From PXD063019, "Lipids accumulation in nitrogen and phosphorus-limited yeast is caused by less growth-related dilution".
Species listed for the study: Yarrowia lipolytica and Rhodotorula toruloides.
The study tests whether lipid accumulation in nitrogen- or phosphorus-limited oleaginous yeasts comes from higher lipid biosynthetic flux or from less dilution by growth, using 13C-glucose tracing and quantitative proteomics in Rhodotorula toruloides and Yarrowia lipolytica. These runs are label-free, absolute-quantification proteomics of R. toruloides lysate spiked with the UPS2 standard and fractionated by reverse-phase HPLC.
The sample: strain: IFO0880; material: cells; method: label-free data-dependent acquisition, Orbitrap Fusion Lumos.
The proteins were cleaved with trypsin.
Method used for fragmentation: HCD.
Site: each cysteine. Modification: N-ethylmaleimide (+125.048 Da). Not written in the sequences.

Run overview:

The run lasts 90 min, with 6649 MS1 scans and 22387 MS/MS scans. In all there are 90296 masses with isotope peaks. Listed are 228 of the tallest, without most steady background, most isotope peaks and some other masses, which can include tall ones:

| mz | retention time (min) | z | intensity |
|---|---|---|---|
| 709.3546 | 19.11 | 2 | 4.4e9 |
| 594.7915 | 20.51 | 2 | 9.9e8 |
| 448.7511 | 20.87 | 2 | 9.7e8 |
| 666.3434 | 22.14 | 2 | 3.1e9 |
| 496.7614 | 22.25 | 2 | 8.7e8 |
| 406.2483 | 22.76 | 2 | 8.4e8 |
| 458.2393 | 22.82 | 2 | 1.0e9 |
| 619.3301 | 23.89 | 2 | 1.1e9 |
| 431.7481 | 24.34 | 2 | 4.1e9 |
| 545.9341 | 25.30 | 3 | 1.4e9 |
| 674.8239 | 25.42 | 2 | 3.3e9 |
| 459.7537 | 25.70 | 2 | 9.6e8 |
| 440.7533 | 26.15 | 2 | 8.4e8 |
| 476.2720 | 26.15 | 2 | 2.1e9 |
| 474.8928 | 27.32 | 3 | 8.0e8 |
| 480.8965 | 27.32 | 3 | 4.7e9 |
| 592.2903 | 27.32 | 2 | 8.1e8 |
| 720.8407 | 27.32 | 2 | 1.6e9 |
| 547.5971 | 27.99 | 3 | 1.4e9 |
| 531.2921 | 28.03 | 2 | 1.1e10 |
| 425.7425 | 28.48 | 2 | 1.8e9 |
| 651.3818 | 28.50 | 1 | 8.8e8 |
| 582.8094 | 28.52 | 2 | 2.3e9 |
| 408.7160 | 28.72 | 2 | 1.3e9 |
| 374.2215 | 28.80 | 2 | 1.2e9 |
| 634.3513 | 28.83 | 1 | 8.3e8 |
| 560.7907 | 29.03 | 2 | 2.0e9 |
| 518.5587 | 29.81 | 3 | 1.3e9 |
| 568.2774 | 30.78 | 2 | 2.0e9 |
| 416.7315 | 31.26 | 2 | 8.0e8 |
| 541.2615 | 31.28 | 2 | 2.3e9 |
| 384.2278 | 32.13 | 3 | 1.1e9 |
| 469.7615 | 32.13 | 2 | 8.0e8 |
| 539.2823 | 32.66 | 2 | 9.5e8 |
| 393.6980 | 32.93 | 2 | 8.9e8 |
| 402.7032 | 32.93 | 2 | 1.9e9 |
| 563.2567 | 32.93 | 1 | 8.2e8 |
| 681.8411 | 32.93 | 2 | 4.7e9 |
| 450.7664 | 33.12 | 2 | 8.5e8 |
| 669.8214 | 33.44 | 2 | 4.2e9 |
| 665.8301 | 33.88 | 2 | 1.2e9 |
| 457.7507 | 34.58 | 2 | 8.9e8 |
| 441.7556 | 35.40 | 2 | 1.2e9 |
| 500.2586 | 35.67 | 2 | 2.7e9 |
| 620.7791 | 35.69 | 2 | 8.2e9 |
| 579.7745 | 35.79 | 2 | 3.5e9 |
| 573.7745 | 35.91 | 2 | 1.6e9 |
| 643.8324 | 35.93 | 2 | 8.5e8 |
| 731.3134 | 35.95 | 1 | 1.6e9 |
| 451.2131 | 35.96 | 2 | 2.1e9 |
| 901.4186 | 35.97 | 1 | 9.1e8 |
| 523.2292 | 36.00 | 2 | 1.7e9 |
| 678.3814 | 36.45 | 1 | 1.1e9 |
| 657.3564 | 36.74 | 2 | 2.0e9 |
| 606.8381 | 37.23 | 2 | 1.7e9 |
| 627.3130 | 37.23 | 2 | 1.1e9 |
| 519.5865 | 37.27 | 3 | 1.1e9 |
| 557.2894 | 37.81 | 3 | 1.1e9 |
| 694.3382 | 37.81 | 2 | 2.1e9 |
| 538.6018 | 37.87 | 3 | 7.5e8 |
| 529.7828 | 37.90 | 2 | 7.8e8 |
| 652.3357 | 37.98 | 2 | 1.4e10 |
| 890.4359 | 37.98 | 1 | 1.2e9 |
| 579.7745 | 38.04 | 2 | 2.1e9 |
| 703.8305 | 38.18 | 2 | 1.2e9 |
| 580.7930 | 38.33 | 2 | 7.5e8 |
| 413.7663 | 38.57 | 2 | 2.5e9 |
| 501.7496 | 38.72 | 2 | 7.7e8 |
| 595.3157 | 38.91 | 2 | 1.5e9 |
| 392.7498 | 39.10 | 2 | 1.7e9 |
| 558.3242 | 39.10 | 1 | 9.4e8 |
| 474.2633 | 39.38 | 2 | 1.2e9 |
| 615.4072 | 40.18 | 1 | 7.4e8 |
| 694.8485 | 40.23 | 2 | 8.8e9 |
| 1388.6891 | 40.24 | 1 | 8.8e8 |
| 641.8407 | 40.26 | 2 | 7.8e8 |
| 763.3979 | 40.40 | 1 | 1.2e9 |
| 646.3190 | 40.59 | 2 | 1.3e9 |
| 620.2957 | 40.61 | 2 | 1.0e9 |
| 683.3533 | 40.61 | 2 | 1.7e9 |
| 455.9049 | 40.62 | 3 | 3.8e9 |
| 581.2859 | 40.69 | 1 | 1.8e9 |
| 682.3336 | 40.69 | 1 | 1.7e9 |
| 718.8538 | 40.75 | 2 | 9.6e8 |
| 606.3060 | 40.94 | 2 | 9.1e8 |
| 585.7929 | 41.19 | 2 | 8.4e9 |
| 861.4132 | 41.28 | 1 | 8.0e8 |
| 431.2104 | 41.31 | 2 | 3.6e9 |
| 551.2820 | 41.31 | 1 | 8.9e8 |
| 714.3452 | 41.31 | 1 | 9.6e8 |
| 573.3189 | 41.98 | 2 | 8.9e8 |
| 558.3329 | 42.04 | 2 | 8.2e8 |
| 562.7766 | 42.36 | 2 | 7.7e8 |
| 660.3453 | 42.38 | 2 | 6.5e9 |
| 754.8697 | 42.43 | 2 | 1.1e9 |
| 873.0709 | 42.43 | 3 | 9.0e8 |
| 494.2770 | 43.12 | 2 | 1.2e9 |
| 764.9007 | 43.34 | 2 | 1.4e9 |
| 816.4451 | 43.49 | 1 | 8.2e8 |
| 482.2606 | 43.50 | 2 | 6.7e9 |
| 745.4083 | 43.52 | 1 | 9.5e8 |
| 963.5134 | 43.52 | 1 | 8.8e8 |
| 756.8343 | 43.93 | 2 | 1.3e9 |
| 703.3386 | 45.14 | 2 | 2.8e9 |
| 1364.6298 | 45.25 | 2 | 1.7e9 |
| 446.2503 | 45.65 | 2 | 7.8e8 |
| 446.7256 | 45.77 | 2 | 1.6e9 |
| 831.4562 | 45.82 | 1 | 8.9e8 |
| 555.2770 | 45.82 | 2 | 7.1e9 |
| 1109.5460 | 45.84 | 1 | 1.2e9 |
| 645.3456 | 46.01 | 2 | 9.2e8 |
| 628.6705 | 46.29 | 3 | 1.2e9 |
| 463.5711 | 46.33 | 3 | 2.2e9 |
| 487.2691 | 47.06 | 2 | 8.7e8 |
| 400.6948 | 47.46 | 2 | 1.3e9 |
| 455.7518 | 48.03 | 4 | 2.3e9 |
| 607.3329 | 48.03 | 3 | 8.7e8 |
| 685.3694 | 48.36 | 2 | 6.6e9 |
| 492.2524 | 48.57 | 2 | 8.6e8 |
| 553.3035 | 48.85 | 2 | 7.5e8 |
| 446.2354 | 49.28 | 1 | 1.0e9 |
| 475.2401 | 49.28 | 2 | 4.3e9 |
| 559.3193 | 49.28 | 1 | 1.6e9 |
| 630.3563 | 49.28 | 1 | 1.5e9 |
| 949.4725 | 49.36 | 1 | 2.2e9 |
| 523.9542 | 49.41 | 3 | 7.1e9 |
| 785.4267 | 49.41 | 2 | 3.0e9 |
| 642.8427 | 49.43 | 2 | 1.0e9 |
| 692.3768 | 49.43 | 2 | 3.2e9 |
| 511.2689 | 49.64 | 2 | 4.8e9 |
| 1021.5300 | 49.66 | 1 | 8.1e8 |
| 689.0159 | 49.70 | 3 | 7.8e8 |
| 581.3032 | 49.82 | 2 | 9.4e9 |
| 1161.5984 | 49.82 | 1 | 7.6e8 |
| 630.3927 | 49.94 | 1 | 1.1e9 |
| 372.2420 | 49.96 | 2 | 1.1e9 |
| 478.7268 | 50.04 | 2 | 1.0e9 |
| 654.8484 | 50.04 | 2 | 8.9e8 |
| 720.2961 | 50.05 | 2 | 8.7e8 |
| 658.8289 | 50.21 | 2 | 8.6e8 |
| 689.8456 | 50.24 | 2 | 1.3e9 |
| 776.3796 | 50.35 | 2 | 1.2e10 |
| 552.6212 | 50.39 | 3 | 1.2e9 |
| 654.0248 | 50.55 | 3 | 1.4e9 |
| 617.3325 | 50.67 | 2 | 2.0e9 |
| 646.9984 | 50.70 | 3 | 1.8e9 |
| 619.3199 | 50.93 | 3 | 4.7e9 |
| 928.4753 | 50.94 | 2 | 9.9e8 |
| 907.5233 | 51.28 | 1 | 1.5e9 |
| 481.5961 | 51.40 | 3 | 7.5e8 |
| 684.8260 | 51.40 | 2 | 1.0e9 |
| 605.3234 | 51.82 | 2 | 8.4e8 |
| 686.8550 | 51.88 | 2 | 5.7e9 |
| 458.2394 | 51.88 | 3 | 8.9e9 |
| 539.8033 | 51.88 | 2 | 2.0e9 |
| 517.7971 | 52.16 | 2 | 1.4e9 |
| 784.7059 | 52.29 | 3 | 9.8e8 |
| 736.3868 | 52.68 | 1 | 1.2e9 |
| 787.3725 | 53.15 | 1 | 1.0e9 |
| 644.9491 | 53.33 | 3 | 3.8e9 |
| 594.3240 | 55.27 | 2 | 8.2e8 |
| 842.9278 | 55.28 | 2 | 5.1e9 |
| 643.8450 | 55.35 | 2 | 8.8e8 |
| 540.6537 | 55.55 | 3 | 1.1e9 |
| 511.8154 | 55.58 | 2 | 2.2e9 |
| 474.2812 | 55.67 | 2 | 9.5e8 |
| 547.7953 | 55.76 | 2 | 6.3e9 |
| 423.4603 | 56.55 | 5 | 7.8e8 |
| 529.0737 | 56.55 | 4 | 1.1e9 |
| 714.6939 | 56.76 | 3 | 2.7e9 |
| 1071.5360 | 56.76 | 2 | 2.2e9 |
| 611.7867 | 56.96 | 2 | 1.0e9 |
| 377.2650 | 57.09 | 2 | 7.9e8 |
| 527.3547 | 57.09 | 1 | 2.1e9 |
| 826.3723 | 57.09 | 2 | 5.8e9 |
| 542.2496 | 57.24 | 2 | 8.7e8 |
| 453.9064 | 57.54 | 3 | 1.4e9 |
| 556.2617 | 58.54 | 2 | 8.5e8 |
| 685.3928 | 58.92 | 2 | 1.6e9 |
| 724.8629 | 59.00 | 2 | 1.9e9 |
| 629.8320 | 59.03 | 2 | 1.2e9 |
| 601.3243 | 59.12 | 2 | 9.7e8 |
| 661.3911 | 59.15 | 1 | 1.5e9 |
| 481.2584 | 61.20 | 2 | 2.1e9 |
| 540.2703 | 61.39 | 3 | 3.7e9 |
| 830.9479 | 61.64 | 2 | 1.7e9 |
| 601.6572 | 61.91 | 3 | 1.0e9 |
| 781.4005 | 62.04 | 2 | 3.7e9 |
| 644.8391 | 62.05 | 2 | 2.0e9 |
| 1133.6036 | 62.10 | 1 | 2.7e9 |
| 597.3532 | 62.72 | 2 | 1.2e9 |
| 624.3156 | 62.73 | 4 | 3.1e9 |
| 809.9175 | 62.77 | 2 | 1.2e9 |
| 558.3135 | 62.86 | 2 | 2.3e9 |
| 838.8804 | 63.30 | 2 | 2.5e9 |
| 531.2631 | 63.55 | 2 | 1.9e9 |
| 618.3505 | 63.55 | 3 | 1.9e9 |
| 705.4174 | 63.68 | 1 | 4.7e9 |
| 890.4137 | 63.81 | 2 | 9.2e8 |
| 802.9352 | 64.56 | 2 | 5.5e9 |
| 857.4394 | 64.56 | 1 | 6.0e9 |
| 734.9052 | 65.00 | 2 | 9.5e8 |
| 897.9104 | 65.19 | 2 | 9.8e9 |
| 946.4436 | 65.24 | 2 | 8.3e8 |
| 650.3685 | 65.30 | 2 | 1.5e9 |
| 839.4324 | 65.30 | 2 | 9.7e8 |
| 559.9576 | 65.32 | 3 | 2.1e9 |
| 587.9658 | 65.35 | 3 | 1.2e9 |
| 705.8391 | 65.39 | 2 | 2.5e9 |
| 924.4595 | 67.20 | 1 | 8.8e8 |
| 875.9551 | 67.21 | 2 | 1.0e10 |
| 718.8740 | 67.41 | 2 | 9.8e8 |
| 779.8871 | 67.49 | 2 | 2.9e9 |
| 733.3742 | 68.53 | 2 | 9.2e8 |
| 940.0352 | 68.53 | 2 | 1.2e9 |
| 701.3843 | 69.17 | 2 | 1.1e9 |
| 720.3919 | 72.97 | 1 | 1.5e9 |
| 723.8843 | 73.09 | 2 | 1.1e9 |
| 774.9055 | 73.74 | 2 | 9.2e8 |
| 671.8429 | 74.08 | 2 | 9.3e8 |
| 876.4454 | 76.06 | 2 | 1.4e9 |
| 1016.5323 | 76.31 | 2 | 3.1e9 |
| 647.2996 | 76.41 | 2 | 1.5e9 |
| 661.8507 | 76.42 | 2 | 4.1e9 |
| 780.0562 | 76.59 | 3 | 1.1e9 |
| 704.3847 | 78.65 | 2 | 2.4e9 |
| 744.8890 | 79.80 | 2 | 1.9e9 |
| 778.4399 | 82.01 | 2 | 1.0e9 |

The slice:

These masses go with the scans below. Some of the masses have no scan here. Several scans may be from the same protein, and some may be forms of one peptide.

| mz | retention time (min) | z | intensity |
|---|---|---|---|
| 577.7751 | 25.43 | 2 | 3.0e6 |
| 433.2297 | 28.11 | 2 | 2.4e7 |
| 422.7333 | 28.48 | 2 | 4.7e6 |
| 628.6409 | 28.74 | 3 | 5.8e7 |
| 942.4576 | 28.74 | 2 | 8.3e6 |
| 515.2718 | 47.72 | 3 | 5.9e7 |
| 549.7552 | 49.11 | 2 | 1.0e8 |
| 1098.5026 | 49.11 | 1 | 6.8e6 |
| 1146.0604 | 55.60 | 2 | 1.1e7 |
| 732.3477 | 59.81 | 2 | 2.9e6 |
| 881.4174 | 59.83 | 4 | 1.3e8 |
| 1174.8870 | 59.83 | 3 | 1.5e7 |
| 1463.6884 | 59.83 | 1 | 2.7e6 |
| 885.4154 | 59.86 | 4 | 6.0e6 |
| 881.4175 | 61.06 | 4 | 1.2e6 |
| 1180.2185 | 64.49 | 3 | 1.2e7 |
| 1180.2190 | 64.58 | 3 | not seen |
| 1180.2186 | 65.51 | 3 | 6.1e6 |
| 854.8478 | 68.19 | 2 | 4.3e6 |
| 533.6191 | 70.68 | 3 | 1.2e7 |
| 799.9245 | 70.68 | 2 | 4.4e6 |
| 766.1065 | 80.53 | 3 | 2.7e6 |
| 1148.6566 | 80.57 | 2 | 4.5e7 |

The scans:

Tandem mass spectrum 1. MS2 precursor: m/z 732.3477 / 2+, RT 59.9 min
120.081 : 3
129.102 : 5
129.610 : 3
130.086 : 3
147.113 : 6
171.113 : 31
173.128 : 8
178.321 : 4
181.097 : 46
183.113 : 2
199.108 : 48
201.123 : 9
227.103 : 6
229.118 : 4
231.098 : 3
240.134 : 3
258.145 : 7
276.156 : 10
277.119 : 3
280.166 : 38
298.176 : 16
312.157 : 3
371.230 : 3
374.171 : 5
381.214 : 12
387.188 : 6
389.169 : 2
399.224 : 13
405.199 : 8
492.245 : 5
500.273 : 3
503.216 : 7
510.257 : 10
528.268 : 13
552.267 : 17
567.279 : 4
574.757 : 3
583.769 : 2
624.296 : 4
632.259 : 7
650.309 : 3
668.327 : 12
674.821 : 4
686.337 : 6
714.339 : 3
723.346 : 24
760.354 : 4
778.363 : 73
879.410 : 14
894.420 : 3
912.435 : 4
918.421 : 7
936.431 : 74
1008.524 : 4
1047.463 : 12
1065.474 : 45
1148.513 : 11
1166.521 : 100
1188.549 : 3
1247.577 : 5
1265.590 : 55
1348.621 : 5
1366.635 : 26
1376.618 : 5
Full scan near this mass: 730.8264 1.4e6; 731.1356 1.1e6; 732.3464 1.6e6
Annotation:
* 147.113 = y1 +K
* 276.156 = y2 +E
* 405.199 = y3 +E
* 552.267 = y4 +F
* 778.363 = y6 +PE
* 879.410 = y7 +T
* 936.431 = y8 +G
* 1065.474 = y9 +E
* 1166.521 = y10 +T
* 583.769 = y10²⁺
* 1265.590 = y11 +V
* 1366.635 = y12 +T
* 199.108 = b2 +PT
* 298.176 = b3 +V
* 399.224 = b4 +T
* 528.268 = b5 +E
* 686.337 = b7 +GT
* 912.435 = b9 +PE
* 1188.549 = b11 +FE
* 129.102 = y1-H2O
* 130.086 = y1-NH3
* 258.145 = y2-H2O
* 387.188 = y3-H2O
* 760.354 = y6-H2O
* 918.421 = y8-H2O
* 1047.463 = y9-H2O
* 1148.513 = y10-H2O
* 574.757 = y10-H2O²⁺
* 1247.577 = y11-H2O
* 624.296 = y11-H2O²⁺
* 1348.621 = y12-H2O
* 674.821 = y12-H2O²⁺
* 181.097 = b2-H2O
* 280.166 = b3-H2O
* 381.214 = b4-H2O
* 510.257 = b5-H2O
* 567.279 = b6-H2O
* 668.327 = b7-H2O
* 894.420 = b9-H2O
* 171.113 = a2
* 371.230 = a4
* 500.273 = a5
* 723.346 = p-H2O²⁺
* 173.128 = internal-TV-CO
* 183.113 = internal-TV-H2O
* 201.123 = internal-TV
* 227.103 = internal-PE
* 231.098 = internal-TE
* 277.119 = internal-EF
* 374.171 = internal-PEF
* 389.169 = internal-TEGT
* 503.216 = internal-PEFE
* 632.259 = internal-PEFEE
* 120.081 = Imm-F
Best hit: PTVTEGTPEFEEK
Conf.: confident

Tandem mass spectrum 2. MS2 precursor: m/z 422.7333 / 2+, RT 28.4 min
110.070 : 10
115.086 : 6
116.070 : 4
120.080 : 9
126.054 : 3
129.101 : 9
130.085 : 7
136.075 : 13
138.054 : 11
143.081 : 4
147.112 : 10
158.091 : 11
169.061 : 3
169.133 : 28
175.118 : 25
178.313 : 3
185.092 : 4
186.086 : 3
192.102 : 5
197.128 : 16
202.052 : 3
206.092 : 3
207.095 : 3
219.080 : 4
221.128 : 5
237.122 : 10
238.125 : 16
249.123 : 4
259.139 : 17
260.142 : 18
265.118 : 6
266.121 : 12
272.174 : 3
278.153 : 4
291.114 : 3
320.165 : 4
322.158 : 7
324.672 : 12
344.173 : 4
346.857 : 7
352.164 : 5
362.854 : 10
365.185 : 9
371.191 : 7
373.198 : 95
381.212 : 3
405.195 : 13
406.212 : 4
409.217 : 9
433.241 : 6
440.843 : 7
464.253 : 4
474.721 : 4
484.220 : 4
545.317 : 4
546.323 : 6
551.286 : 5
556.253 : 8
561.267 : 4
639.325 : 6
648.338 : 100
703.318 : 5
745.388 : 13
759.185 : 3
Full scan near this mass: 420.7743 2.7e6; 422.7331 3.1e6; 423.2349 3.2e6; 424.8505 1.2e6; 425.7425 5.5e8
Annotation:
* 147.112 = y1 +K
* 278.153 = y2 +M
* 365.185 = y3 +S
* 464.253 = y4 +V
* 551.286 = y5 +S
* 648.338 = y6 +P
* 324.672 = y6²⁺
* 745.388 = y7 +P
* 373.198 = y7²⁺
* 197.128 = b2 +VP
* 381.212 = b4 +PS
* 129.101 = y1-H2O
* 130.085 = y1-NH3
* 260.142 = y2-H2O
* 169.133 = a2
* 185.092 = internal-PS
* 219.080 = internal-SM
* 371.191 = internal-PSVS
Best hit: VPPSVSMK
Conf.: confident

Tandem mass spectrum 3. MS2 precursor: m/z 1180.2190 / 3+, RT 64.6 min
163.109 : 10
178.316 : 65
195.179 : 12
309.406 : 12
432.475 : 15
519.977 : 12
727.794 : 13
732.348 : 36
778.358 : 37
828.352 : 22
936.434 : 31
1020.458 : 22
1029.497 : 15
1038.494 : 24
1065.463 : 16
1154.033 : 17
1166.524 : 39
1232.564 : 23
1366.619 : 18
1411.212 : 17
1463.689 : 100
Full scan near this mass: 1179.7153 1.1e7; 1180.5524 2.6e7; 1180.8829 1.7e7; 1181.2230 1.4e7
Annotation:
* 778.358 = y6
* 936.434 = y8 +GT
* 1065.463 = y9 +E
* 1166.524 = y10 +T
* 1366.619 = y12 +TV
* 1463.689 = y13 +P
* 732.348 = y13²⁺
* 1020.458 = y19²⁺
* 1154.033 = y22²⁺ +PLG
* 828.352 = b8
* 1232.564 = b12
* 1038.494 = b21²⁺
* 1029.497 = b21-H2O²⁺
Best hit: TSH(+15.99)ATGEQPGHIPLGSSSDSLPTVTEGTPEFEEK
Conf.: doubtful

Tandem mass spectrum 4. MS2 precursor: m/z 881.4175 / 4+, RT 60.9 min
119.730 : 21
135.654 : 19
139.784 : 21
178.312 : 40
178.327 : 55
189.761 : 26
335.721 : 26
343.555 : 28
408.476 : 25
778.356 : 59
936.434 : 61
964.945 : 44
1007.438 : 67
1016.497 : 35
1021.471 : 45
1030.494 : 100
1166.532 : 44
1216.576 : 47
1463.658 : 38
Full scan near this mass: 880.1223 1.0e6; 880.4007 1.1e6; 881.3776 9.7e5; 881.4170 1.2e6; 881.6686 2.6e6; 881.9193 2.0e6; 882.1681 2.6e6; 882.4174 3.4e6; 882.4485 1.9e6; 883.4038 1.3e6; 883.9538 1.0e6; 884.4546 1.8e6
Annotation:
* 936.434 = y8
* 1166.532 = y10 +TE
* 1216.576 = b12
* 1030.494 = b21²⁺
* 964.945 = b20-H2O²⁺
Best hit: TSHATGEQPGHIPLGSSSDSLPTVTEGTPEFEEK
Conf.: tentative

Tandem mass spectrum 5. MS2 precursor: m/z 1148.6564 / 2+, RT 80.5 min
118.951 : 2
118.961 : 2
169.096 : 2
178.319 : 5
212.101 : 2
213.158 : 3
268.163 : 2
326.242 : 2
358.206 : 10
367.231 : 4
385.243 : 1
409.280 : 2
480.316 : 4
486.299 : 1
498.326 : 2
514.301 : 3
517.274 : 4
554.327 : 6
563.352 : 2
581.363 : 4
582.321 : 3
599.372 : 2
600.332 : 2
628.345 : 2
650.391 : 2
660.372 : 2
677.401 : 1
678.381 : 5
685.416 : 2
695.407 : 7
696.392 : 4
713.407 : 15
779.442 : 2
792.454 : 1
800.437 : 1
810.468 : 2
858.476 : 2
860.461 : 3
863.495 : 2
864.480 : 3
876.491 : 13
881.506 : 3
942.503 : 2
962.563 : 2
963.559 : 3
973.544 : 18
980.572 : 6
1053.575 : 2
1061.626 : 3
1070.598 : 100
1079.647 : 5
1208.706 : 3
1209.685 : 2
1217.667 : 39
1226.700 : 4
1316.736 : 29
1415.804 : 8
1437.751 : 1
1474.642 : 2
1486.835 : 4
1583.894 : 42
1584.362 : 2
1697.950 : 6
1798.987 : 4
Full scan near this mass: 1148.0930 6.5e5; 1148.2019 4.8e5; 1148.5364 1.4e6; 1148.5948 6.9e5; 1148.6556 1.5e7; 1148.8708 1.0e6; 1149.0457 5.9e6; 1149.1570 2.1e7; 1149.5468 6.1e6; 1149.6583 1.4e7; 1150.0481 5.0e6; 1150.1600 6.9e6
Annotation:
* 358.206 = y3 +PNK
* 554.327 = y5 +PV
* 779.442 = y7 +PQ
* 876.491 = y8 +P
* 973.544 = y9 +P
* 1070.598 = y10 +P
* 1217.667 = y11 +F
* 1316.736 = y12 +V
* 1415.804 = y13 +V
* 1486.835 = y14 +A
* 1583.894 = y15 +P
* 792.454 = y15²⁺
* 1697.950 = y16 +N
* 1798.987 = y17 +T
* 213.158 = b2 +VL
* 326.242 = b3 +L
* 498.326 = b5 +TA
* 599.372 = b6 +T
* 713.407 = b7 +N
* 810.468 = b8 +P
* 881.506 = b9 +A
* 980.572 = b10 +V
* 1079.647 = b11 +V
* 1226.700 = b12 +F
* 1053.575 = y10-NH3
* 409.280 = b4-H2O
* 480.316 = b5-H2O
* 581.363 = b6-H2O
* 695.407 = b7-H2O
* 696.392 = b7-NH3
* 863.495 = b9-H2O
* 864.480 = b9-NH3
* 962.563 = b10-H2O
* 963.559 = b10-NH3
* 1061.626 = b11-H2O
* 1208.706 = b12-H2O
* 1209.685 = b12-NH3
* 169.096 = internal-PA
* 212.101 = internal-NP
* 268.163 = internal-PAV
* 367.231 = internal-PAVV
* 514.301 = internal-PAVVF
* 517.274 = internal-PPPPQ
Best hit: VLLTATNPAVVFPPPPQPVPNK
Conf.: confident

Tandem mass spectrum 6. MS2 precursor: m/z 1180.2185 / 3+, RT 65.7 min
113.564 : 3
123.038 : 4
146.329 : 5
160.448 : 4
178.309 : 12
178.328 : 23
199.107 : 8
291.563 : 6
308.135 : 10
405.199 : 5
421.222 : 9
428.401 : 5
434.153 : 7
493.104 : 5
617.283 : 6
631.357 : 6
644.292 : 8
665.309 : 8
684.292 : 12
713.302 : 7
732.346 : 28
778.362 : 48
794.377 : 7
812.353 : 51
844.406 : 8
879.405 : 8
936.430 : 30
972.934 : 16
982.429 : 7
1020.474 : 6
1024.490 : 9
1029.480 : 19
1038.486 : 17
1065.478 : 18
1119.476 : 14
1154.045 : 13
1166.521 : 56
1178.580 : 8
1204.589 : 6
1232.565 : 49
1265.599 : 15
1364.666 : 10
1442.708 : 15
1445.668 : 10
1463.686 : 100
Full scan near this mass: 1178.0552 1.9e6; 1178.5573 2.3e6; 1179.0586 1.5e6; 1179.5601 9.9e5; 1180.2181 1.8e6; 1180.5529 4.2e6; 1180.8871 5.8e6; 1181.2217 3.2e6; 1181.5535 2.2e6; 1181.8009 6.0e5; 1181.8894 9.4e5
Annotation:
* 405.199 = y3 +EEK
* 778.362 = y6 +PEF
* 879.405 = y7 +T
* 936.430 = y8 +G
* 1065.478 = y9 +E
* 1166.521 = y10 +T
* 1265.599 = y11 +V
* 1463.686 = y13 +PT
* 732.346 = y13²⁺
* 1020.474 = y19²⁺
* 1154.045 = y22²⁺ +PLG
* 684.292 = b7
* 812.353 = b8 +Q
* 982.429 = b10 +P(+15.99)G
* 1119.476 = b11 +H
* 1232.565 = b12 +I
* 665.309 = b13²⁺ +P
* 1442.708 = b14 +L
* 1038.486 = b21²⁺
* 1445.668 = y13-H2O
* 308.135 = b3-H2O
* 972.934 = b20-H2O²⁺
* 1029.480 = b21-H2O²⁺
* 199.107 = internal-PT
* 421.222 = internal-P(+15.99)GHI
* 631.357 = internal-P(+15.99)GHIPL
Best hit: TSHATGEQP(+15.99)GHIPLGSSSDSLPTVTEGTPEFEEK
Conf.: doubtful
Alternative assignments: TSHATGEQPGH(+15.99)IPLGSSSDSLPTVTEGTPEFEEK (doubtful)
The peaks do not settle the modification site.

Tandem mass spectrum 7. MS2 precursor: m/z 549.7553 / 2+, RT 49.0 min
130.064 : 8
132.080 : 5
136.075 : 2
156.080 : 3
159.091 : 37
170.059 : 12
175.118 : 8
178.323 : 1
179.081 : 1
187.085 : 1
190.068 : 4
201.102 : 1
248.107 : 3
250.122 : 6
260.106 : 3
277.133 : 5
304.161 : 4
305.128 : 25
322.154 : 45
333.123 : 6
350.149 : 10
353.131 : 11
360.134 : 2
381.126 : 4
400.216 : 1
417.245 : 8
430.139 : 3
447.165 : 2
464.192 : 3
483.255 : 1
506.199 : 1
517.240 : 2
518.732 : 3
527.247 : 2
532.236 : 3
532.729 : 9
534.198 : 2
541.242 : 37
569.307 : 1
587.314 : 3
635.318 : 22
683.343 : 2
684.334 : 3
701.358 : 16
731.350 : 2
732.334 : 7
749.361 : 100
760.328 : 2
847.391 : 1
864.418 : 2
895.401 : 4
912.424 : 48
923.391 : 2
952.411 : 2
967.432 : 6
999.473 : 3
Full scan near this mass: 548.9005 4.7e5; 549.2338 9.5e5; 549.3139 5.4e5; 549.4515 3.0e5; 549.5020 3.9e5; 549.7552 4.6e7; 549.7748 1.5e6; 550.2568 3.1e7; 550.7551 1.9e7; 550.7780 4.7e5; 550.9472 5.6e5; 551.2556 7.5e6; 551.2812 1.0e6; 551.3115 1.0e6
Annotation:
* 175.118 = y1 +R
* 304.161 = y2 +E
* 417.245 = y3 +L
* 635.318 = y5 +SM
* 749.361 = y6 +N
* 912.424 = y7 +Y
* 350.149 = b2 +WY
* 464.192 = b3 +N
* 400.216 = y3-NH3
* 731.350 = y6-H2O
* 732.334 = y6-NH3
* 895.401 = y7-NH3
* 447.165 = b3-NH3
* 534.198 = b4-NH3
* 322.154 = a2
* 541.242 = p-NH3²⁺
* 333.123 = internal-NSM
* 136.075 = Imm-Y
* 159.091 = Imm-W
Best hit: WYNSMLER
Conf.: confident

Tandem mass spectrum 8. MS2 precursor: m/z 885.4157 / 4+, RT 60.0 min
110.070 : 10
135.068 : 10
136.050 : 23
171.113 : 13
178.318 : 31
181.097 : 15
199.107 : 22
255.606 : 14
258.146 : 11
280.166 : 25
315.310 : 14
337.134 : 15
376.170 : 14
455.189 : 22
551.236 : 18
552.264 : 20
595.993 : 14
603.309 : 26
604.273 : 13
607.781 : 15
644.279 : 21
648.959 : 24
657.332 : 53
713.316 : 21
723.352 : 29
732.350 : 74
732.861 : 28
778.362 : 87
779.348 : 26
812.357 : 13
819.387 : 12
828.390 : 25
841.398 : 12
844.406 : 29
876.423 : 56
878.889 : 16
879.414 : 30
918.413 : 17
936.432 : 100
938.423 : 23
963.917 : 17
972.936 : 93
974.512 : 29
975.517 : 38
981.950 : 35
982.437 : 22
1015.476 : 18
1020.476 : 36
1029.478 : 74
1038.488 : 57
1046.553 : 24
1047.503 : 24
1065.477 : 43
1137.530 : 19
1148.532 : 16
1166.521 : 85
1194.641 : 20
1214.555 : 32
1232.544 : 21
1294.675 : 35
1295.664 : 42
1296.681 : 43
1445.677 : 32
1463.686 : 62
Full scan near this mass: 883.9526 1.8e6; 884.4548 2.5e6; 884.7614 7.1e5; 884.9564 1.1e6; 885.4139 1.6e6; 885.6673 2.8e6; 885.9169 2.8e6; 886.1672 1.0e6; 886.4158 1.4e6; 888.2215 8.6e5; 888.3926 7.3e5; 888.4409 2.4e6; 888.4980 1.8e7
Annotation:
* 552.264 = y4
* 778.362 = y6 +PE
* 879.414 = y7 +T
* 936.432 = y8 +G
* 1065.477 = y9 +E
* 1166.521 = y10 +T
* 1463.686 = y13 +PTV
* 732.350 = y13²⁺
* 1020.476 = y19²⁺
* 812.357 = b8
* 982.437 = b10 +P(+15.99)G
* 1232.544 = b12 +HI
* 938.423 = b19²⁺
* 981.950 = b20²⁺ +S
* 1038.488 = b21²⁺ +L
* 1137.530 = b23²⁺ +PT
* 258.146 = y2-H2O
* 918.413 = y8-H2O
* 1148.532 = y10-H2O
* 1445.677 = y13-H2O
* 723.352 = y13-H2O²⁺
* 551.236 = b11-H2O²⁺
* 1214.555 = b12-H2O
* 607.781 = b12-H2O²⁺
* 828.390 = b17-H2O²⁺
* 972.936 = b20-H2O²⁺
* 1029.478 = b21-H2O²⁺
* 171.113 = internal-LG
* 181.097 = internal-PT-H2O
* 199.107 = internal-PT
* 110.070 = Imm-H
Best hit: TSHATGEQP(+15.99)GHIPLGSSSDSLPTVTEGTPEFEEK
Conf.: doubtful
Alternative assignments: TSHATGEQPGH(+15.99)IPLGSSSDSLPTVTEGTPEFEEK (doubtful)
The peaks do not settle the modification site.

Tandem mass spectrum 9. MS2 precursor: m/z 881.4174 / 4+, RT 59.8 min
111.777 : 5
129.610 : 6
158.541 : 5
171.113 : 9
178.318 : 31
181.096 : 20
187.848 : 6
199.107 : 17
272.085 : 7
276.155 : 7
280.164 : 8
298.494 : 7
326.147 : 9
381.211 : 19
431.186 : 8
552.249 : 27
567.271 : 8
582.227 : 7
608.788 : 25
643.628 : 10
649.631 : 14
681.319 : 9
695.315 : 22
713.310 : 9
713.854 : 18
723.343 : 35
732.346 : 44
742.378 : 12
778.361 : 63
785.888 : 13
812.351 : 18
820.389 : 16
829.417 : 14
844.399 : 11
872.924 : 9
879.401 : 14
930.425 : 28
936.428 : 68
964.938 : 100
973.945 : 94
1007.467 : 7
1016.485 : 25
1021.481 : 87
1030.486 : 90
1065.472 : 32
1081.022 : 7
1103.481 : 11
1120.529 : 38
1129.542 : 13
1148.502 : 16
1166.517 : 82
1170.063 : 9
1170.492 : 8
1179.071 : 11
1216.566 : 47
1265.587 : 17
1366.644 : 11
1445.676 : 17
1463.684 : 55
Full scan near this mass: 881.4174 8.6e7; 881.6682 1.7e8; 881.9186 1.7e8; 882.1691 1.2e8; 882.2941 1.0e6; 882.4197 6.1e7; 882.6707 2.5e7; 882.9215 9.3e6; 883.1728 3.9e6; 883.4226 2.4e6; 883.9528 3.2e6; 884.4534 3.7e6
Against scan 1, this peptide measures about 2058.96 Da heavier. The two peak together, so the shorter may have broken off the longer in the ion source. Recurring here: scan 1's y2, y6, y7, y8, y9, y10, y11 and y12.
Annotation:
* 276.155 = y2 +EK
* 778.361 = y6
* 879.401 = y7 +T
* 936.428 = y8 +G
* 1065.472 = y9 +E
* 1166.517 = y10 +T
* 1265.587 = y11 +V
* 1366.644 = y12 +T
* 1463.684 = y13 +P
* 732.346 = y13²⁺
* 326.147 = b3 +TSH
* 812.351 = b8
* 1103.481 = b11 +PGH
* 552.249 = b11²⁺
* 1216.566 = b12 +I
* 608.788 = b12²⁺
* 713.854 = b14²⁺ +PL
* 742.378 = b15²⁺ +G
* 785.888 = b16²⁺ +S
* 872.924 = b18²⁺ +SS
* 930.425 = b19²⁺ +D
* 973.945 = b20²⁺ +S
* 649.631 = b20³⁺
* 1030.486 = b21²⁺ +L
* 1129.542 = b23²⁺ +PT
* 1179.071 = b24²⁺ +V
* 1148.502 = y10-H2O
* 1445.676 = y13-H2O
* 723.343 = y13-H2O²⁺
* 820.389 = b17-H2O²⁺
* 964.938 = b20-H2O²⁺
* 1021.481 = b21-H2O²⁺
* 1120.529 = b23-H2O²⁺
* 1170.063 = b24-H2O²⁺
* 171.113 = internal-LG
* 181.096 = internal-PT-H2O
* 199.107 = internal-PT
Best hit: TSHATGEQPGHIPLGSSSDSLPTVTEGTPEFEEK
Conf.: confident

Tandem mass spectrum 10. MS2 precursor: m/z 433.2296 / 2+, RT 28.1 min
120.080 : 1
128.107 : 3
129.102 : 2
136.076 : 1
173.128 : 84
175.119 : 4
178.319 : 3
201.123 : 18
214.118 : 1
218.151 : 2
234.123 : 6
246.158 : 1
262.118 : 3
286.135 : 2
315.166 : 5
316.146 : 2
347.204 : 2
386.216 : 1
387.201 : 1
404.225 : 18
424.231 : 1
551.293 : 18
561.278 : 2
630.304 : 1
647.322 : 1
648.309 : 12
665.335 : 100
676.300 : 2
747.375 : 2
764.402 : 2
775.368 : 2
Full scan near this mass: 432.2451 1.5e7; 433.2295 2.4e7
Annotation:
* 175.119 = y1 +R
* 246.158 = y2 +A
* 347.204 = y3 +T
* 404.225 = y4 +G
* 551.293 = y5 +F
* 665.335 = y6 +N
* 764.402 = y7 +V
* 201.123 = b2 +TV
* 315.166 = b3 +N
* 386.216 = y4-H2O
* 387.201 = y4-NH3
* 647.322 = y6-H2O
* 648.309 = y6-NH3
* 747.375 = y7-NH3
* 173.128 = a2
* 214.118 = internal-VN
* 234.123 = internal-NF-CO
* 262.118 = internal-NF
* 120.080 = Imm-F
Best hit: TVNFGTAR
Conf.: confident

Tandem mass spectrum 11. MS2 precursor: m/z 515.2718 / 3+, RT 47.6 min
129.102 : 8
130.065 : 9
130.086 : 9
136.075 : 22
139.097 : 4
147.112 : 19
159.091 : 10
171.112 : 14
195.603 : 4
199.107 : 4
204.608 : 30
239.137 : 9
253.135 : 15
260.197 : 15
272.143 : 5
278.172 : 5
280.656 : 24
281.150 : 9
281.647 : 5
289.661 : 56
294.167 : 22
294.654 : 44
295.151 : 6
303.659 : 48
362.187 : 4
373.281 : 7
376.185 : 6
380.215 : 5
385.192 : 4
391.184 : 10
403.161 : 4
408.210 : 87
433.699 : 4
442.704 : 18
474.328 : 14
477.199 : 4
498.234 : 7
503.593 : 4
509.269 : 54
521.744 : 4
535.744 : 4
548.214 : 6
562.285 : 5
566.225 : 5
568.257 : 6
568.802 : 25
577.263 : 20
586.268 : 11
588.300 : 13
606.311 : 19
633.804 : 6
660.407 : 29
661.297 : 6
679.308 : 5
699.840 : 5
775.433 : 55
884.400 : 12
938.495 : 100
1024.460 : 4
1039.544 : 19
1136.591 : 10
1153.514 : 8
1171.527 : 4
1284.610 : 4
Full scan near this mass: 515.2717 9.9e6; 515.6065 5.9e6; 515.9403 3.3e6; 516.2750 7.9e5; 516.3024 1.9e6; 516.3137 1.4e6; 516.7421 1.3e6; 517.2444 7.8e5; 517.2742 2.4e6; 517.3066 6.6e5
Annotation:
* 147.112 = y1 +K
* 260.197 = y2 +I
* 373.281 = y3 +I
* 474.328 = y4 +T
* 660.407 = y5 +W
* 775.433 = y6 +D
* 938.495 = y7 +Y
* 1039.544 = y8 +T
* 1136.591 = y9 +P
* 568.802 = y9²⁺
* 294.167 = b2 +RH
* 408.210 = b3 +N
* 204.608 = b3²⁺
* 253.135 = b4²⁺ +P
* 606.311 = b5 +T
* 303.659 = b5²⁺
* 385.192 = b6²⁺ +Y
* 884.400 = b7 +D
* 442.704 = b7²⁺
* 535.744 = b8²⁺ +W
* 1171.527 = b9 +T
* 586.268 = b9²⁺
* 1284.610 = b10 +I
* 129.102 = y1-H2O
* 130.086 = y1-NH3
* 391.184 = b3-NH3
* 195.603 = b3-H2O²⁺
* 588.300 = b5-H2O
* 294.654 = b5-H2O²⁺
* 376.185 = b6-H2O²⁺
* 433.699 = b7-H2O²⁺
* 1153.514 = b9-H2O
* 577.263 = b9-H2O²⁺
* 633.804 = b10-H2O²⁺
* 380.215 = a3
* 509.269 = p-H2O³⁺
* 171.112 = internal-PT-CO
* 199.107 = internal-PT
* 403.161 = internal-DWT
* 477.199 = internal-PTYD
* 566.225 = internal-TYDW
* 136.075 = Imm-Y
* 159.091 = Imm-W
Best hit: RHNPTYDWTIIK
Conf.: confident

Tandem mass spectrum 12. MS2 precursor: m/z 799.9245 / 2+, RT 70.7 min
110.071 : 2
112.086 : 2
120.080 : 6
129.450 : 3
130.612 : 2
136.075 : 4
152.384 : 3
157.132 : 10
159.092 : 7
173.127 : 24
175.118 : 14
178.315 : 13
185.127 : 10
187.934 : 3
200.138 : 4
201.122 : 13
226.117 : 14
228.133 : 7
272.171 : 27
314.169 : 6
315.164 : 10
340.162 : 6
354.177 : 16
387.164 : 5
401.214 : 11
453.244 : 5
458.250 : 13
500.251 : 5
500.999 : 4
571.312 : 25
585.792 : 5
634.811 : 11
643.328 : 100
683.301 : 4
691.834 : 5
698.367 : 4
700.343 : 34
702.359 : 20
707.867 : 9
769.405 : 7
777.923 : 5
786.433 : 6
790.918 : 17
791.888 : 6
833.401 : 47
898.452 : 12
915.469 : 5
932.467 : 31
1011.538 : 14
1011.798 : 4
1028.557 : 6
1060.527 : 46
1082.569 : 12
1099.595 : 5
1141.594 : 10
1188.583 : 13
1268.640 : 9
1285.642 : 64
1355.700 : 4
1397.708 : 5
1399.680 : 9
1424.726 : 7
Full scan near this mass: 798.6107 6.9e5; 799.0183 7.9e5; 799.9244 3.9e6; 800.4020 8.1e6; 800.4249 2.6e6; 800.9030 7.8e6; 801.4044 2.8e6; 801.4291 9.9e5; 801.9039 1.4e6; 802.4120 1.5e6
Annotation:
* 175.118 = y1 +R
* 458.250 = y3 +PW
* 786.433 = y6 +ATR
* 915.469 = y7 +E
* 1028.557 = y8 +I
* 1099.595 = y9 +A
* 707.867 = y11²⁺ +EW
* 185.127 = b2 +AI
* 314.169 = b3 +E
* 500.251 = b4 +W
* 1141.594 = b10
* 1424.726 = b12 +PW
* 698.367 = y5-NH3
* 769.405 = y6-NH3
* 898.452 = y7-NH3
* 1011.538 = y8-NH3
* 1082.569 = y9-NH3
* 1268.640 = y10-NH3
* 157.132 = a2
* 790.918 = p-H2O²⁺
* 387.164 = internal-EWA
* 112.086 = Imm-R-NH3
* 159.092 = Imm-W
Best hit: AIEWAIEATRPWR
Conf.: tentative
Alternative assignments: ALEWAIEATRPWR (tentative)
Leucine and isoleucine cannot be told apart here.
Probable co-eluting peptide: SINPQQVMMGIEPR/2 at m/z 800.40, with b2 201.122, y2 272.171, b3 315.164, y3 401.214, y6 702.359, y7 833.401, y8 932.467, y9 1060.527, y10 1188.583, y12 1399.680

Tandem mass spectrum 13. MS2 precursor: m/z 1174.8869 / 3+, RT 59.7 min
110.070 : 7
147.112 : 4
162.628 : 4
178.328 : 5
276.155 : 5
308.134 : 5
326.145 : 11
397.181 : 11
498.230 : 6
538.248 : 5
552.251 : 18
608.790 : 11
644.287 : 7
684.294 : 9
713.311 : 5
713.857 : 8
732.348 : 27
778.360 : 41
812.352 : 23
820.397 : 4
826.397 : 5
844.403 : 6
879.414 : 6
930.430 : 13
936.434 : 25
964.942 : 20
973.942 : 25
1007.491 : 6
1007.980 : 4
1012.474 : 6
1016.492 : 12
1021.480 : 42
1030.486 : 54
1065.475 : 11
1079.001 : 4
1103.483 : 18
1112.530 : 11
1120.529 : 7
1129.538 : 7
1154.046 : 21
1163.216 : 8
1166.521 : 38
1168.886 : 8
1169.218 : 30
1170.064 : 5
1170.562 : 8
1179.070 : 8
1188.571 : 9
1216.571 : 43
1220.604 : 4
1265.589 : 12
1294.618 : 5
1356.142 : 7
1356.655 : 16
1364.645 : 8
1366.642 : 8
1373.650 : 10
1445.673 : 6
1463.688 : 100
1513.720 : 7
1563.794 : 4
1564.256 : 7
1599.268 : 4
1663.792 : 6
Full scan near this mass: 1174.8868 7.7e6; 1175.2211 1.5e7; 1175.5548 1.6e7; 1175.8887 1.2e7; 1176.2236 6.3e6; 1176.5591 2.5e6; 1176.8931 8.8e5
The same neutral mass as scan 9, at another charge and at about the same time. Recurring here: scan 9's y7, y8, y9, y10, y11, y12, y13 and y13²⁺.
Annotation:
* 147.112 = y1 +K
* 276.155 = y2 +E
* 778.360 = y6
* 879.414 = y7 +T
* 936.434 = y8 +G
* 1065.475 = y9 +E
* 1166.521 = y10 +T
* 1265.589 = y11 +V
* 1366.642 = y12 +T
* 1463.688 = y13 +P
* 732.348 = y13²⁺
* 1663.792 = y15 +SL
* 1154.046 = y22²⁺
* 1356.142 = y26²⁺
* 1599.268 = y31²⁺
* 326.145 = b3 +TSH
* 397.181 = b4 +A
* 498.230 = b5 +T
* 684.294 = b7 +GE
* 812.352 = b8 +Q
* 1103.483 = b11 +PGH
* 552.251 = b11²⁺
* 1216.571 = b12 +I
* 608.790 = b12²⁺
* 713.857 = b14²⁺ +PL
* 930.430 = b19²⁺
* 973.942 = b20²⁺ +S
* 1030.486 = b21²⁺ +L
* 1079.001 = b22²⁺ +P
* 1129.538 = b23²⁺ +T
* 1179.070 = b24²⁺ +V
* 1445.673 = y13-H2O
* 308.134 = b3-H2O
* 820.397 = b17-H2O²⁺
* 964.942 = b20-H2O²⁺
* 1021.480 = b21-H2O²⁺
* 1120.529 = b23-H2O²⁺
* 1170.064 = b24-H2O²⁺
* 1170.562 = b24-NH3²⁺
* 1220.604 = b25-H2O²⁺
* 1364.645 = b28-NH3²⁺
* 1188.571 = a12
* 1168.886 = p-H2O³⁺
* 1169.218 = p-NH3³⁺
* 110.070 = Imm-H
* 1356.655 = y26²⁺ 13C
Best hit: TSHATGEQPGHIPLGSSSDSLPTVTEGTPEFEEK
Conf.: confident

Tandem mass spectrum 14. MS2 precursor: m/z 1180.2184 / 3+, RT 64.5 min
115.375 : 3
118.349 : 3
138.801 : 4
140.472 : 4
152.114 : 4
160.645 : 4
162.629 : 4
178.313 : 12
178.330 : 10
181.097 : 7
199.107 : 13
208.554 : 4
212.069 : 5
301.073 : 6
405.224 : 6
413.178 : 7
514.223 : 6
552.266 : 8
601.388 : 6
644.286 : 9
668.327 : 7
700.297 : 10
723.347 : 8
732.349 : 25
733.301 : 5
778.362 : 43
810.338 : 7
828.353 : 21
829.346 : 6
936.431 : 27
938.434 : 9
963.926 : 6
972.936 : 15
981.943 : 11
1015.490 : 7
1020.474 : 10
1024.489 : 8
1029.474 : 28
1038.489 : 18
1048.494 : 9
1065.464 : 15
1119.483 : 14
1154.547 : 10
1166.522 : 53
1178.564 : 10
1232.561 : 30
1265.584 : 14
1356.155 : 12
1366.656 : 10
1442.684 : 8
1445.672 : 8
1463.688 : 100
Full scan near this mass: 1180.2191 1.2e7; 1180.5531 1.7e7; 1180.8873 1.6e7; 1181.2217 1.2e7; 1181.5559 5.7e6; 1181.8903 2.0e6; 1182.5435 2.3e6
Against scan 9, the neutral mass is about 15.99 Da heavier. Recurring here: that scan's y6, y8, y9, y10, y11, y12, y13 and y13²⁺. Shifted by that mass, divided by the ion's charge: scan 9's b8 to 828.353, b11 to 1119.483, b12 to 1232.561, b19²⁺ to 938.434, b20²⁺ to 981.943.
Annotation:
* 552.266 = y4
* 778.362 = y6 +PE
* 936.431 = y8 +GT
* 1065.464 = y9 +E
* 1166.522 = y10 +T
* 1265.584 = y11 +V
* 1366.656 = y12 +T
* 1463.688 = y13 +P
* 732.349 = y13²⁺
* 1020.474 = y19²⁺
* 1356.155 = y26²⁺
* 413.178 = b4
* 514.223 = b5 +T
* 700.297 = b7 +GE
* 828.353 = b8 +Q
* 1119.483 = b11 +PGH
* 1232.561 = b12 +I
* 1442.684 = b14 +PL
* 938.434 = b19²⁺
* 981.943 = b20²⁺ +S
* 1038.489 = b21²⁺ +L
* 1445.672 = y13-H2O
* 723.347 = y13-H2O²⁺
* 810.338 = b8-H2O
* 972.936 = b20-H2O²⁺
* 1029.474 = b21-H2O²⁺
* 1178.564 = b24-NH3²⁺
* 181.097 = internal-PT-H2O
* 199.107 = internal-PT
* 405.224 = internal-PGHI
Best hit: TSH(+15.99)ATGEQPGHIPLGSSSDSLPTVTEGTPEFEEK
Conf.: leaning

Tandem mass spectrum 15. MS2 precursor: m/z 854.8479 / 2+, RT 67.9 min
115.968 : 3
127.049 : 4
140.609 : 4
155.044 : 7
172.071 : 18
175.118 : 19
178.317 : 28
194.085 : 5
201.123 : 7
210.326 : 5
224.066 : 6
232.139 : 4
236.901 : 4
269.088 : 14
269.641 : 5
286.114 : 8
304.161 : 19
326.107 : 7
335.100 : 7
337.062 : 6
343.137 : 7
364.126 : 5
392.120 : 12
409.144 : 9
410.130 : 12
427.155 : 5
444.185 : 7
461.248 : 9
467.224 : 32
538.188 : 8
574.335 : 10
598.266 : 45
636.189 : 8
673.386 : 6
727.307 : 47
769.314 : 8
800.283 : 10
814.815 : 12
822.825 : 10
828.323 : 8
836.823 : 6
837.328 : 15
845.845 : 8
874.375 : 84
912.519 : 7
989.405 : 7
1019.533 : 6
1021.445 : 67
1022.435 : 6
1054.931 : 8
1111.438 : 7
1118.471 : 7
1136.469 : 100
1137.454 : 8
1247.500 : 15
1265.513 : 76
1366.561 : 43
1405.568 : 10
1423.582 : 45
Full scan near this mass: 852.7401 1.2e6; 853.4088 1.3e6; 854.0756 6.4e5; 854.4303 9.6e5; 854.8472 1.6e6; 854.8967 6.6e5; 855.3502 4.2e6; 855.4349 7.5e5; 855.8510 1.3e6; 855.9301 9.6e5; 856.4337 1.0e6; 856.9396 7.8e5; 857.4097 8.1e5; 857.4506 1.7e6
Annotation:
* 175.118 = y1 +R
* 304.161 = y2 +E
* 467.224 = y3 +Y
* 598.266 = y4 +M
* 727.307 = y5 +E
* 874.375 = y6 +F
* 1021.445 = y7 +F
* 1136.469 = y8 +D
* 1265.513 = y9 +E
* 1366.561 = y10 +T
* 1423.582 = y11 +G
* 769.314 = y12²⁺ +N
* 172.071 = b2 +GN
* 286.114 = b3 +N
* 343.137 = b4 +G
* 444.185 = b5 +T
* 1111.438 = b10
* 1247.500 = y9-H2O
* 1405.568 = y11-H2O
* 155.044 = b2-NH3
* 269.088 = b3-NH3
* 326.107 = b4-NH3
* 427.155 = b5-NH3
* 845.845 = p-H2O²⁺
Best hit: GNNGTEDFFEMYER
Conf.: confident

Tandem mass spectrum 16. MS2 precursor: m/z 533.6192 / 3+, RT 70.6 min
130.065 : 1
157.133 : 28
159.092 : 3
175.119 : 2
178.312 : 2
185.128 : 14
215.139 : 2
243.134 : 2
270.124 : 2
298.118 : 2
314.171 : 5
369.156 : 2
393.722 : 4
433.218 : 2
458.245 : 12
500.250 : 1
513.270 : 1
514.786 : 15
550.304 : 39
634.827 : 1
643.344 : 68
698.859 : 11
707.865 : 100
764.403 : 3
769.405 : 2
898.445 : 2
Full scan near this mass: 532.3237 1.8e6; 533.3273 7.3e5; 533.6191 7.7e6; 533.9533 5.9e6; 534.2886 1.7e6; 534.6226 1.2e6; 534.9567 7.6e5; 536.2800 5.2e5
Annotation:
* 175.119 = y1 +R
* 393.722 = y6²⁺
* 514.786 = y8²⁺ +IE
* 550.304 = y9²⁺ +A
* 643.344 = y10²⁺ +W
* 707.865 = y11²⁺ +E
* 764.403 = y12²⁺ +I
* 185.128 = b2 +AI
* 314.171 = b3 +E
* 500.250 = b4 +W
* 769.405 = y6-NH3
* 898.445 = y7-NH3
* 634.827 = y10-NH3²⁺
* 698.859 = y11-H2O²⁺
* 157.133 = a2
* 215.139 = internal-IE-CO
* 243.134 = internal-IE
* 159.092 = Imm-W
Best hit: AIEWAIEATRPWR
Conf.: tentative
Alternative assignments: ALEWAIEATRPWR (tentative)
Leucine and isoleucine cannot be told apart here.

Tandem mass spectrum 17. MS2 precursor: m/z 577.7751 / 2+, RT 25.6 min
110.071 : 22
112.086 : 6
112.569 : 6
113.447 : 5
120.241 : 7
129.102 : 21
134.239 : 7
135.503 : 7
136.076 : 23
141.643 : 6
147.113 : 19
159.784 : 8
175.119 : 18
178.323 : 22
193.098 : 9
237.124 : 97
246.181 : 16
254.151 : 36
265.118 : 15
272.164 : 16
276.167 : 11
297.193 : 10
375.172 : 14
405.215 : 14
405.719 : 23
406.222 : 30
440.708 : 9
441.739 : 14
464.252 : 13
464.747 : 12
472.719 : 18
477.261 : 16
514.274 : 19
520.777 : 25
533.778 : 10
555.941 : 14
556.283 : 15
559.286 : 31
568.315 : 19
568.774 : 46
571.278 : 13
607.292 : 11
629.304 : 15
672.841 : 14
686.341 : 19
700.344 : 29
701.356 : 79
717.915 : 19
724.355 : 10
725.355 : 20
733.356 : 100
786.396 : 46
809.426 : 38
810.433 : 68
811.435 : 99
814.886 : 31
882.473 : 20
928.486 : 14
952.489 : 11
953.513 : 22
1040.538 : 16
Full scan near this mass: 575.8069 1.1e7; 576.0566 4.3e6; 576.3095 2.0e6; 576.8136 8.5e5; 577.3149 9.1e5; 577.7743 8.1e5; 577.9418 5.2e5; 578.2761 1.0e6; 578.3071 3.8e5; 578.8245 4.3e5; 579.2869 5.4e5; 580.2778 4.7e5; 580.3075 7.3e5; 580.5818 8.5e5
Annotation: nothing assigned
Best hit: unidentified

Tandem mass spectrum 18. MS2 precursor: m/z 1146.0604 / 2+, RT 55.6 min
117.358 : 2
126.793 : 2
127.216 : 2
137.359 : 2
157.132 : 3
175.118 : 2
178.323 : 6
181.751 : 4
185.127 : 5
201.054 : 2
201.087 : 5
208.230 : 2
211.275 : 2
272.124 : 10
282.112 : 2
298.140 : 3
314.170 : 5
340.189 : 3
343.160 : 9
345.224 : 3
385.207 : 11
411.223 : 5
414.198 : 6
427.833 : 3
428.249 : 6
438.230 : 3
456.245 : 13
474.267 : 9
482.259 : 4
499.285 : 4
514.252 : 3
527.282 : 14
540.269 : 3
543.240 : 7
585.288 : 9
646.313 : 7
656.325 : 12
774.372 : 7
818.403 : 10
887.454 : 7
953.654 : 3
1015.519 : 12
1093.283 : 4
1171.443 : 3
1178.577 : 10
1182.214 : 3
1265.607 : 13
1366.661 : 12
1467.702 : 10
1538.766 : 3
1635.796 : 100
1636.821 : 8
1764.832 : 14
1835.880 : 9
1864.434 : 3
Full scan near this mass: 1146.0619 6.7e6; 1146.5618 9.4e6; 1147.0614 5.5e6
Annotation:
* 175.118 = y1 +R
* 345.224 = y3 +GL
* 474.267 = y4 +E
* 646.313 = y6 +GD
* 774.372 = y7 +Q
* 887.454 = y8 +L
* 1015.519 = y10 +GA
* 1178.577 = y11 +Y
* 1265.607 = y12 +S
* 1366.661 = y13 +T
* 1467.702 = y14 +T
* 1635.796 = y16 +PA
* 818.403 = y16²⁺
* 1764.832 = y17 +E
* 1835.880 = y18 +A
* 185.127 = b2 +LA
* 314.170 = b3 +E
* 385.207 = b4 +A
* 456.245 = b5 +A
* 527.282 = b6 +A
* 656.325 = b7 +E
* 438.230 = b5-H2O
* 157.132 = a2
* 428.249 = a5
* 499.285 = a6
* 201.087 = internal-AE
* 272.124 = internal-AEA
* 298.140 = internal-AEP
* 343.160 = internal-AEAA
* 414.198 = internal-LQGD
Best hit: LAEAAAEPATTSYGALQGDEGLR
Conf.: confident

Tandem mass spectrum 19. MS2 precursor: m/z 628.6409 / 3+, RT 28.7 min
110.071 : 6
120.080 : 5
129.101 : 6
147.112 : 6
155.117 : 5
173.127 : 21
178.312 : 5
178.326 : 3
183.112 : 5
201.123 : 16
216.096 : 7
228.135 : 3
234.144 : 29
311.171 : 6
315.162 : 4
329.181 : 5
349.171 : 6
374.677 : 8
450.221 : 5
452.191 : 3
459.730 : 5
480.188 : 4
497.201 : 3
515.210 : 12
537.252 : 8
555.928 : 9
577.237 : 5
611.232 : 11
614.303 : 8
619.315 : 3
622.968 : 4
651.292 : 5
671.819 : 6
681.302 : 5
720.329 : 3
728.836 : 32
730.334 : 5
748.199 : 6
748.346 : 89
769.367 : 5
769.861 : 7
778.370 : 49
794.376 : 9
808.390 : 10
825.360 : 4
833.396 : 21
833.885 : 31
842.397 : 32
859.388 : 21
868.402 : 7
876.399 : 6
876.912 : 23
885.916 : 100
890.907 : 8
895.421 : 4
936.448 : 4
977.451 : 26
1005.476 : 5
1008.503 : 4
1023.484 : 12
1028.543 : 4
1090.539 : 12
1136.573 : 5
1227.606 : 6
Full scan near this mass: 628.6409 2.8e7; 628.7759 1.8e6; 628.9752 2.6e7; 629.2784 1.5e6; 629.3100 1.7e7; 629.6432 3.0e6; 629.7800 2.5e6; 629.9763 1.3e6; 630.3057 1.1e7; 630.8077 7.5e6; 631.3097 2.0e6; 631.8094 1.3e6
Annotation:
* 147.112 = y1 +K
* 234.144 = y2 +S
* 349.171 = y3 +D
* 450.221 = y4 +T
* 537.252 = y5 +S
* 651.292 = y6 +N
* 748.346 = y7 +P
* 374.677 = y7²⁺
* 876.399 = y8 +Q
* 977.451 = y9 +T
* 1090.539 = y10 +L
* 1227.606 = y11 +H
* 614.303 = y11²⁺
* 671.819 = y12²⁺ +D
* 728.836 = y13²⁺ +N
* 778.370 = y14²⁺ +V
* 842.397 = y15²⁺ +Q
* 885.916 = y16²⁺ +S
* 201.123 = b2 +LS
* 329.181 = b3 +Q
* 794.376 = b7
* 1008.503 = b9 +LT
* 1136.573 = b10 +Q
* 129.101 = y1-H2O
* 730.334 = y7-H2O
* 859.388 = y8-NH3
* 720.329 = y13-NH3²⁺
* 769.367 = y14-H2O²⁺
* 769.861 = y14-NH3²⁺
* 833.396 = y15-H2O²⁺
* 833.885 = y15-NH3²⁺
* 876.912 = y16-H2O²⁺
* 183.112 = b2-H2O
* 311.171 = b3-H2O
* 173.127 = a2
* 622.968 = p-NH3³⁺
* 216.096 = internal-SQ
* 228.135 = internal-QV
* 515.210 = internal-PNSTD
* 110.071 = Imm-H
Best hit: LSQVNDHLTQPNSTDSK
Conf.: confident

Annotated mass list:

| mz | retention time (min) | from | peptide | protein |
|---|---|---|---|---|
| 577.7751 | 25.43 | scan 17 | unlabelled | - |
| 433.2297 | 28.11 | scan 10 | TVNFGTAR | BY PROTMAP: gi|647399996|emb|CDR45051.1| RHTO0S10e04544g1_1 [Rhodosporidium toruloides] (A0A0K3CJT1) |
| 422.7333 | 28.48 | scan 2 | VPPSVSMK | BY PROTMAP: gi|647399996|emb|CDR45051.1| RHTO0S10e04544g1_1 [Rhodosporidium toruloides] (A0A0K3CJT1) |
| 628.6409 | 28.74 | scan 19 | LSQVNDHLTQPNSTDSK | glutathione transferase (A0A0K3C7I6) |
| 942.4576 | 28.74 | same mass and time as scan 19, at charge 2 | LSQVNDHLTQPNSTDSK | glutathione transferase (A0A0K3C7I6) |
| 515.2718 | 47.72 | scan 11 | RHNPTYDWTIIK | BY PROTMAP: gi|647399996|emb|CDR45051.1| RHTO0S10e04544g1_1 [Rhodosporidium toruloides] (A0A0K3CJT1) |
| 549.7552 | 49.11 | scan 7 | WYNSMLER | glutathione transferase (A0A0K3C7I6) |
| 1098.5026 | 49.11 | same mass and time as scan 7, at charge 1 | WYNSMLER | glutathione transferase (A0A0K3C7I6) |
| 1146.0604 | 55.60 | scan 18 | LAEAAAEPATTSYGALQGDEGLR | Pyridoxal phosphate-dependent transferase (A0A0K3CCW2) |
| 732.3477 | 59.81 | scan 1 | PTVTEGTPEFEEK | 28 kDa ribonucleo protein (A0A0K3CE30) |
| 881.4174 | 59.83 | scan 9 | TSHATGEQPGHIPLGSSSDSLPTVTEGTPEFEEK | 28 kDa ribonucleo protein (A0A0K3CE30) |
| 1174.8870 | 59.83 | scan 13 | TSHATGEQPGHIPLGSSSDSLPTVTEGTPEFEEK | 28 kDa ribonucleo protein (A0A0K3CE30) |
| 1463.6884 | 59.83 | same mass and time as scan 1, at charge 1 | PTVTEGTPEFEEK | 28 kDa ribonucleo protein (A0A0K3CE30) |
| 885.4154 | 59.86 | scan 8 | TSHATGEQP(+15.99)GHIPLGSSSDSLPTVTEGTPEFEEK (only a guess) | 28 kDa ribonucleo protein (A0A0K3CE30), if the peptide is right |
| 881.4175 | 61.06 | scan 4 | TSHATGEQPGHIPLGSSSDSLPTVTEGTPEFEEK (uncertain) | 28 kDa ribonucleo protein (A0A0K3CE30), if the peptide is right |
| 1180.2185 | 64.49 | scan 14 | TSH(+15.99)ATGEQPGHIPLGSSSDSLPTVTEGTPEFEEK (uncertain) | 28 kDa ribonucleo protein (A0A0K3CE30), if the peptide is right |
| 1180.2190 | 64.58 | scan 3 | TSH(+15.99)ATGEQPGHIPLGSSSDSLPTVTEGTPEFEEK (only a guess) | 28 kDa ribonucleo protein (A0A0K3CE30), if the peptide is right |
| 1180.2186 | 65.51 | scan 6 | TSHATGEQP(+15.99)GHIPLGSSSDSLPTVTEGTPEFEEK (only a guess) | 28 kDa ribonucleo protein (A0A0K3CE30), if the peptide is right |
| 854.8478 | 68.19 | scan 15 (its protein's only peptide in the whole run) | GNNGTEDFFEMYER | Alpha/Beta hydrolase fold (A0A0K3C948) (rests on one peptide) |
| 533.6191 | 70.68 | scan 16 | AIEWAIEATRPWR (I or L uncertain) | Pyridoxal phosphate-dependent transferase (A0A0K3CCW2) |
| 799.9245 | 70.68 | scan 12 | AIEWAIEATRPWR (I or L uncertain) | Pyridoxal phosphate-dependent transferase (A0A0K3CCW2) |
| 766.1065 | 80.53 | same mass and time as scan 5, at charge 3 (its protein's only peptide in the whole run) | VLLTATNPAVVFPPPPQPVPNK | Uncharacterized protein (A0A0K3CJF7) (rests on one peptide) |
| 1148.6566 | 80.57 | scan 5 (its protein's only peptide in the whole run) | VLLTATNPAVVFPPPPQPVPNK | Uncharacterized protein (A0A0K3CJF7) (rests on one peptide) |

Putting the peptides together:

- Scans 1, 9 and 13: 2 peptides of 28 kDa ribonucleo protein (FGENESH: predicted gene_5.186, A0A0K3CE30). These scans cover residues 36-69 of its 316 residues. Scans 3, 4, 6, 8 and 14 may belong here too.
- Scans 2, 10 and 11: 3 peptides of BY PROTMAP: gi|647399996|emb|CDR45051.1| RHTO0S10e04544g1_1 [Rhodosporidium toruloides] (FGENESH: predicted gene_6.219, A0A0K3CJT1). These scans cover residues 62-69, 86-97 and 433-440 of its 599 residues.
- Scans 7 and 19: 2 peptides of glutathione transferase (FGENESH: predicted gene_1.483, A0A0K3C7I6). These scans cover residues 11-27 and 234-241 of its 260 residues.
- Scans 12, 16 and 18: 2 peptides of Pyridoxal phosphate-dependent transferase (FGENESH: predicted gene_5.154, A0A0K3CCW2). These scans cover residues 57-79 and 286-298 of its 408 residues.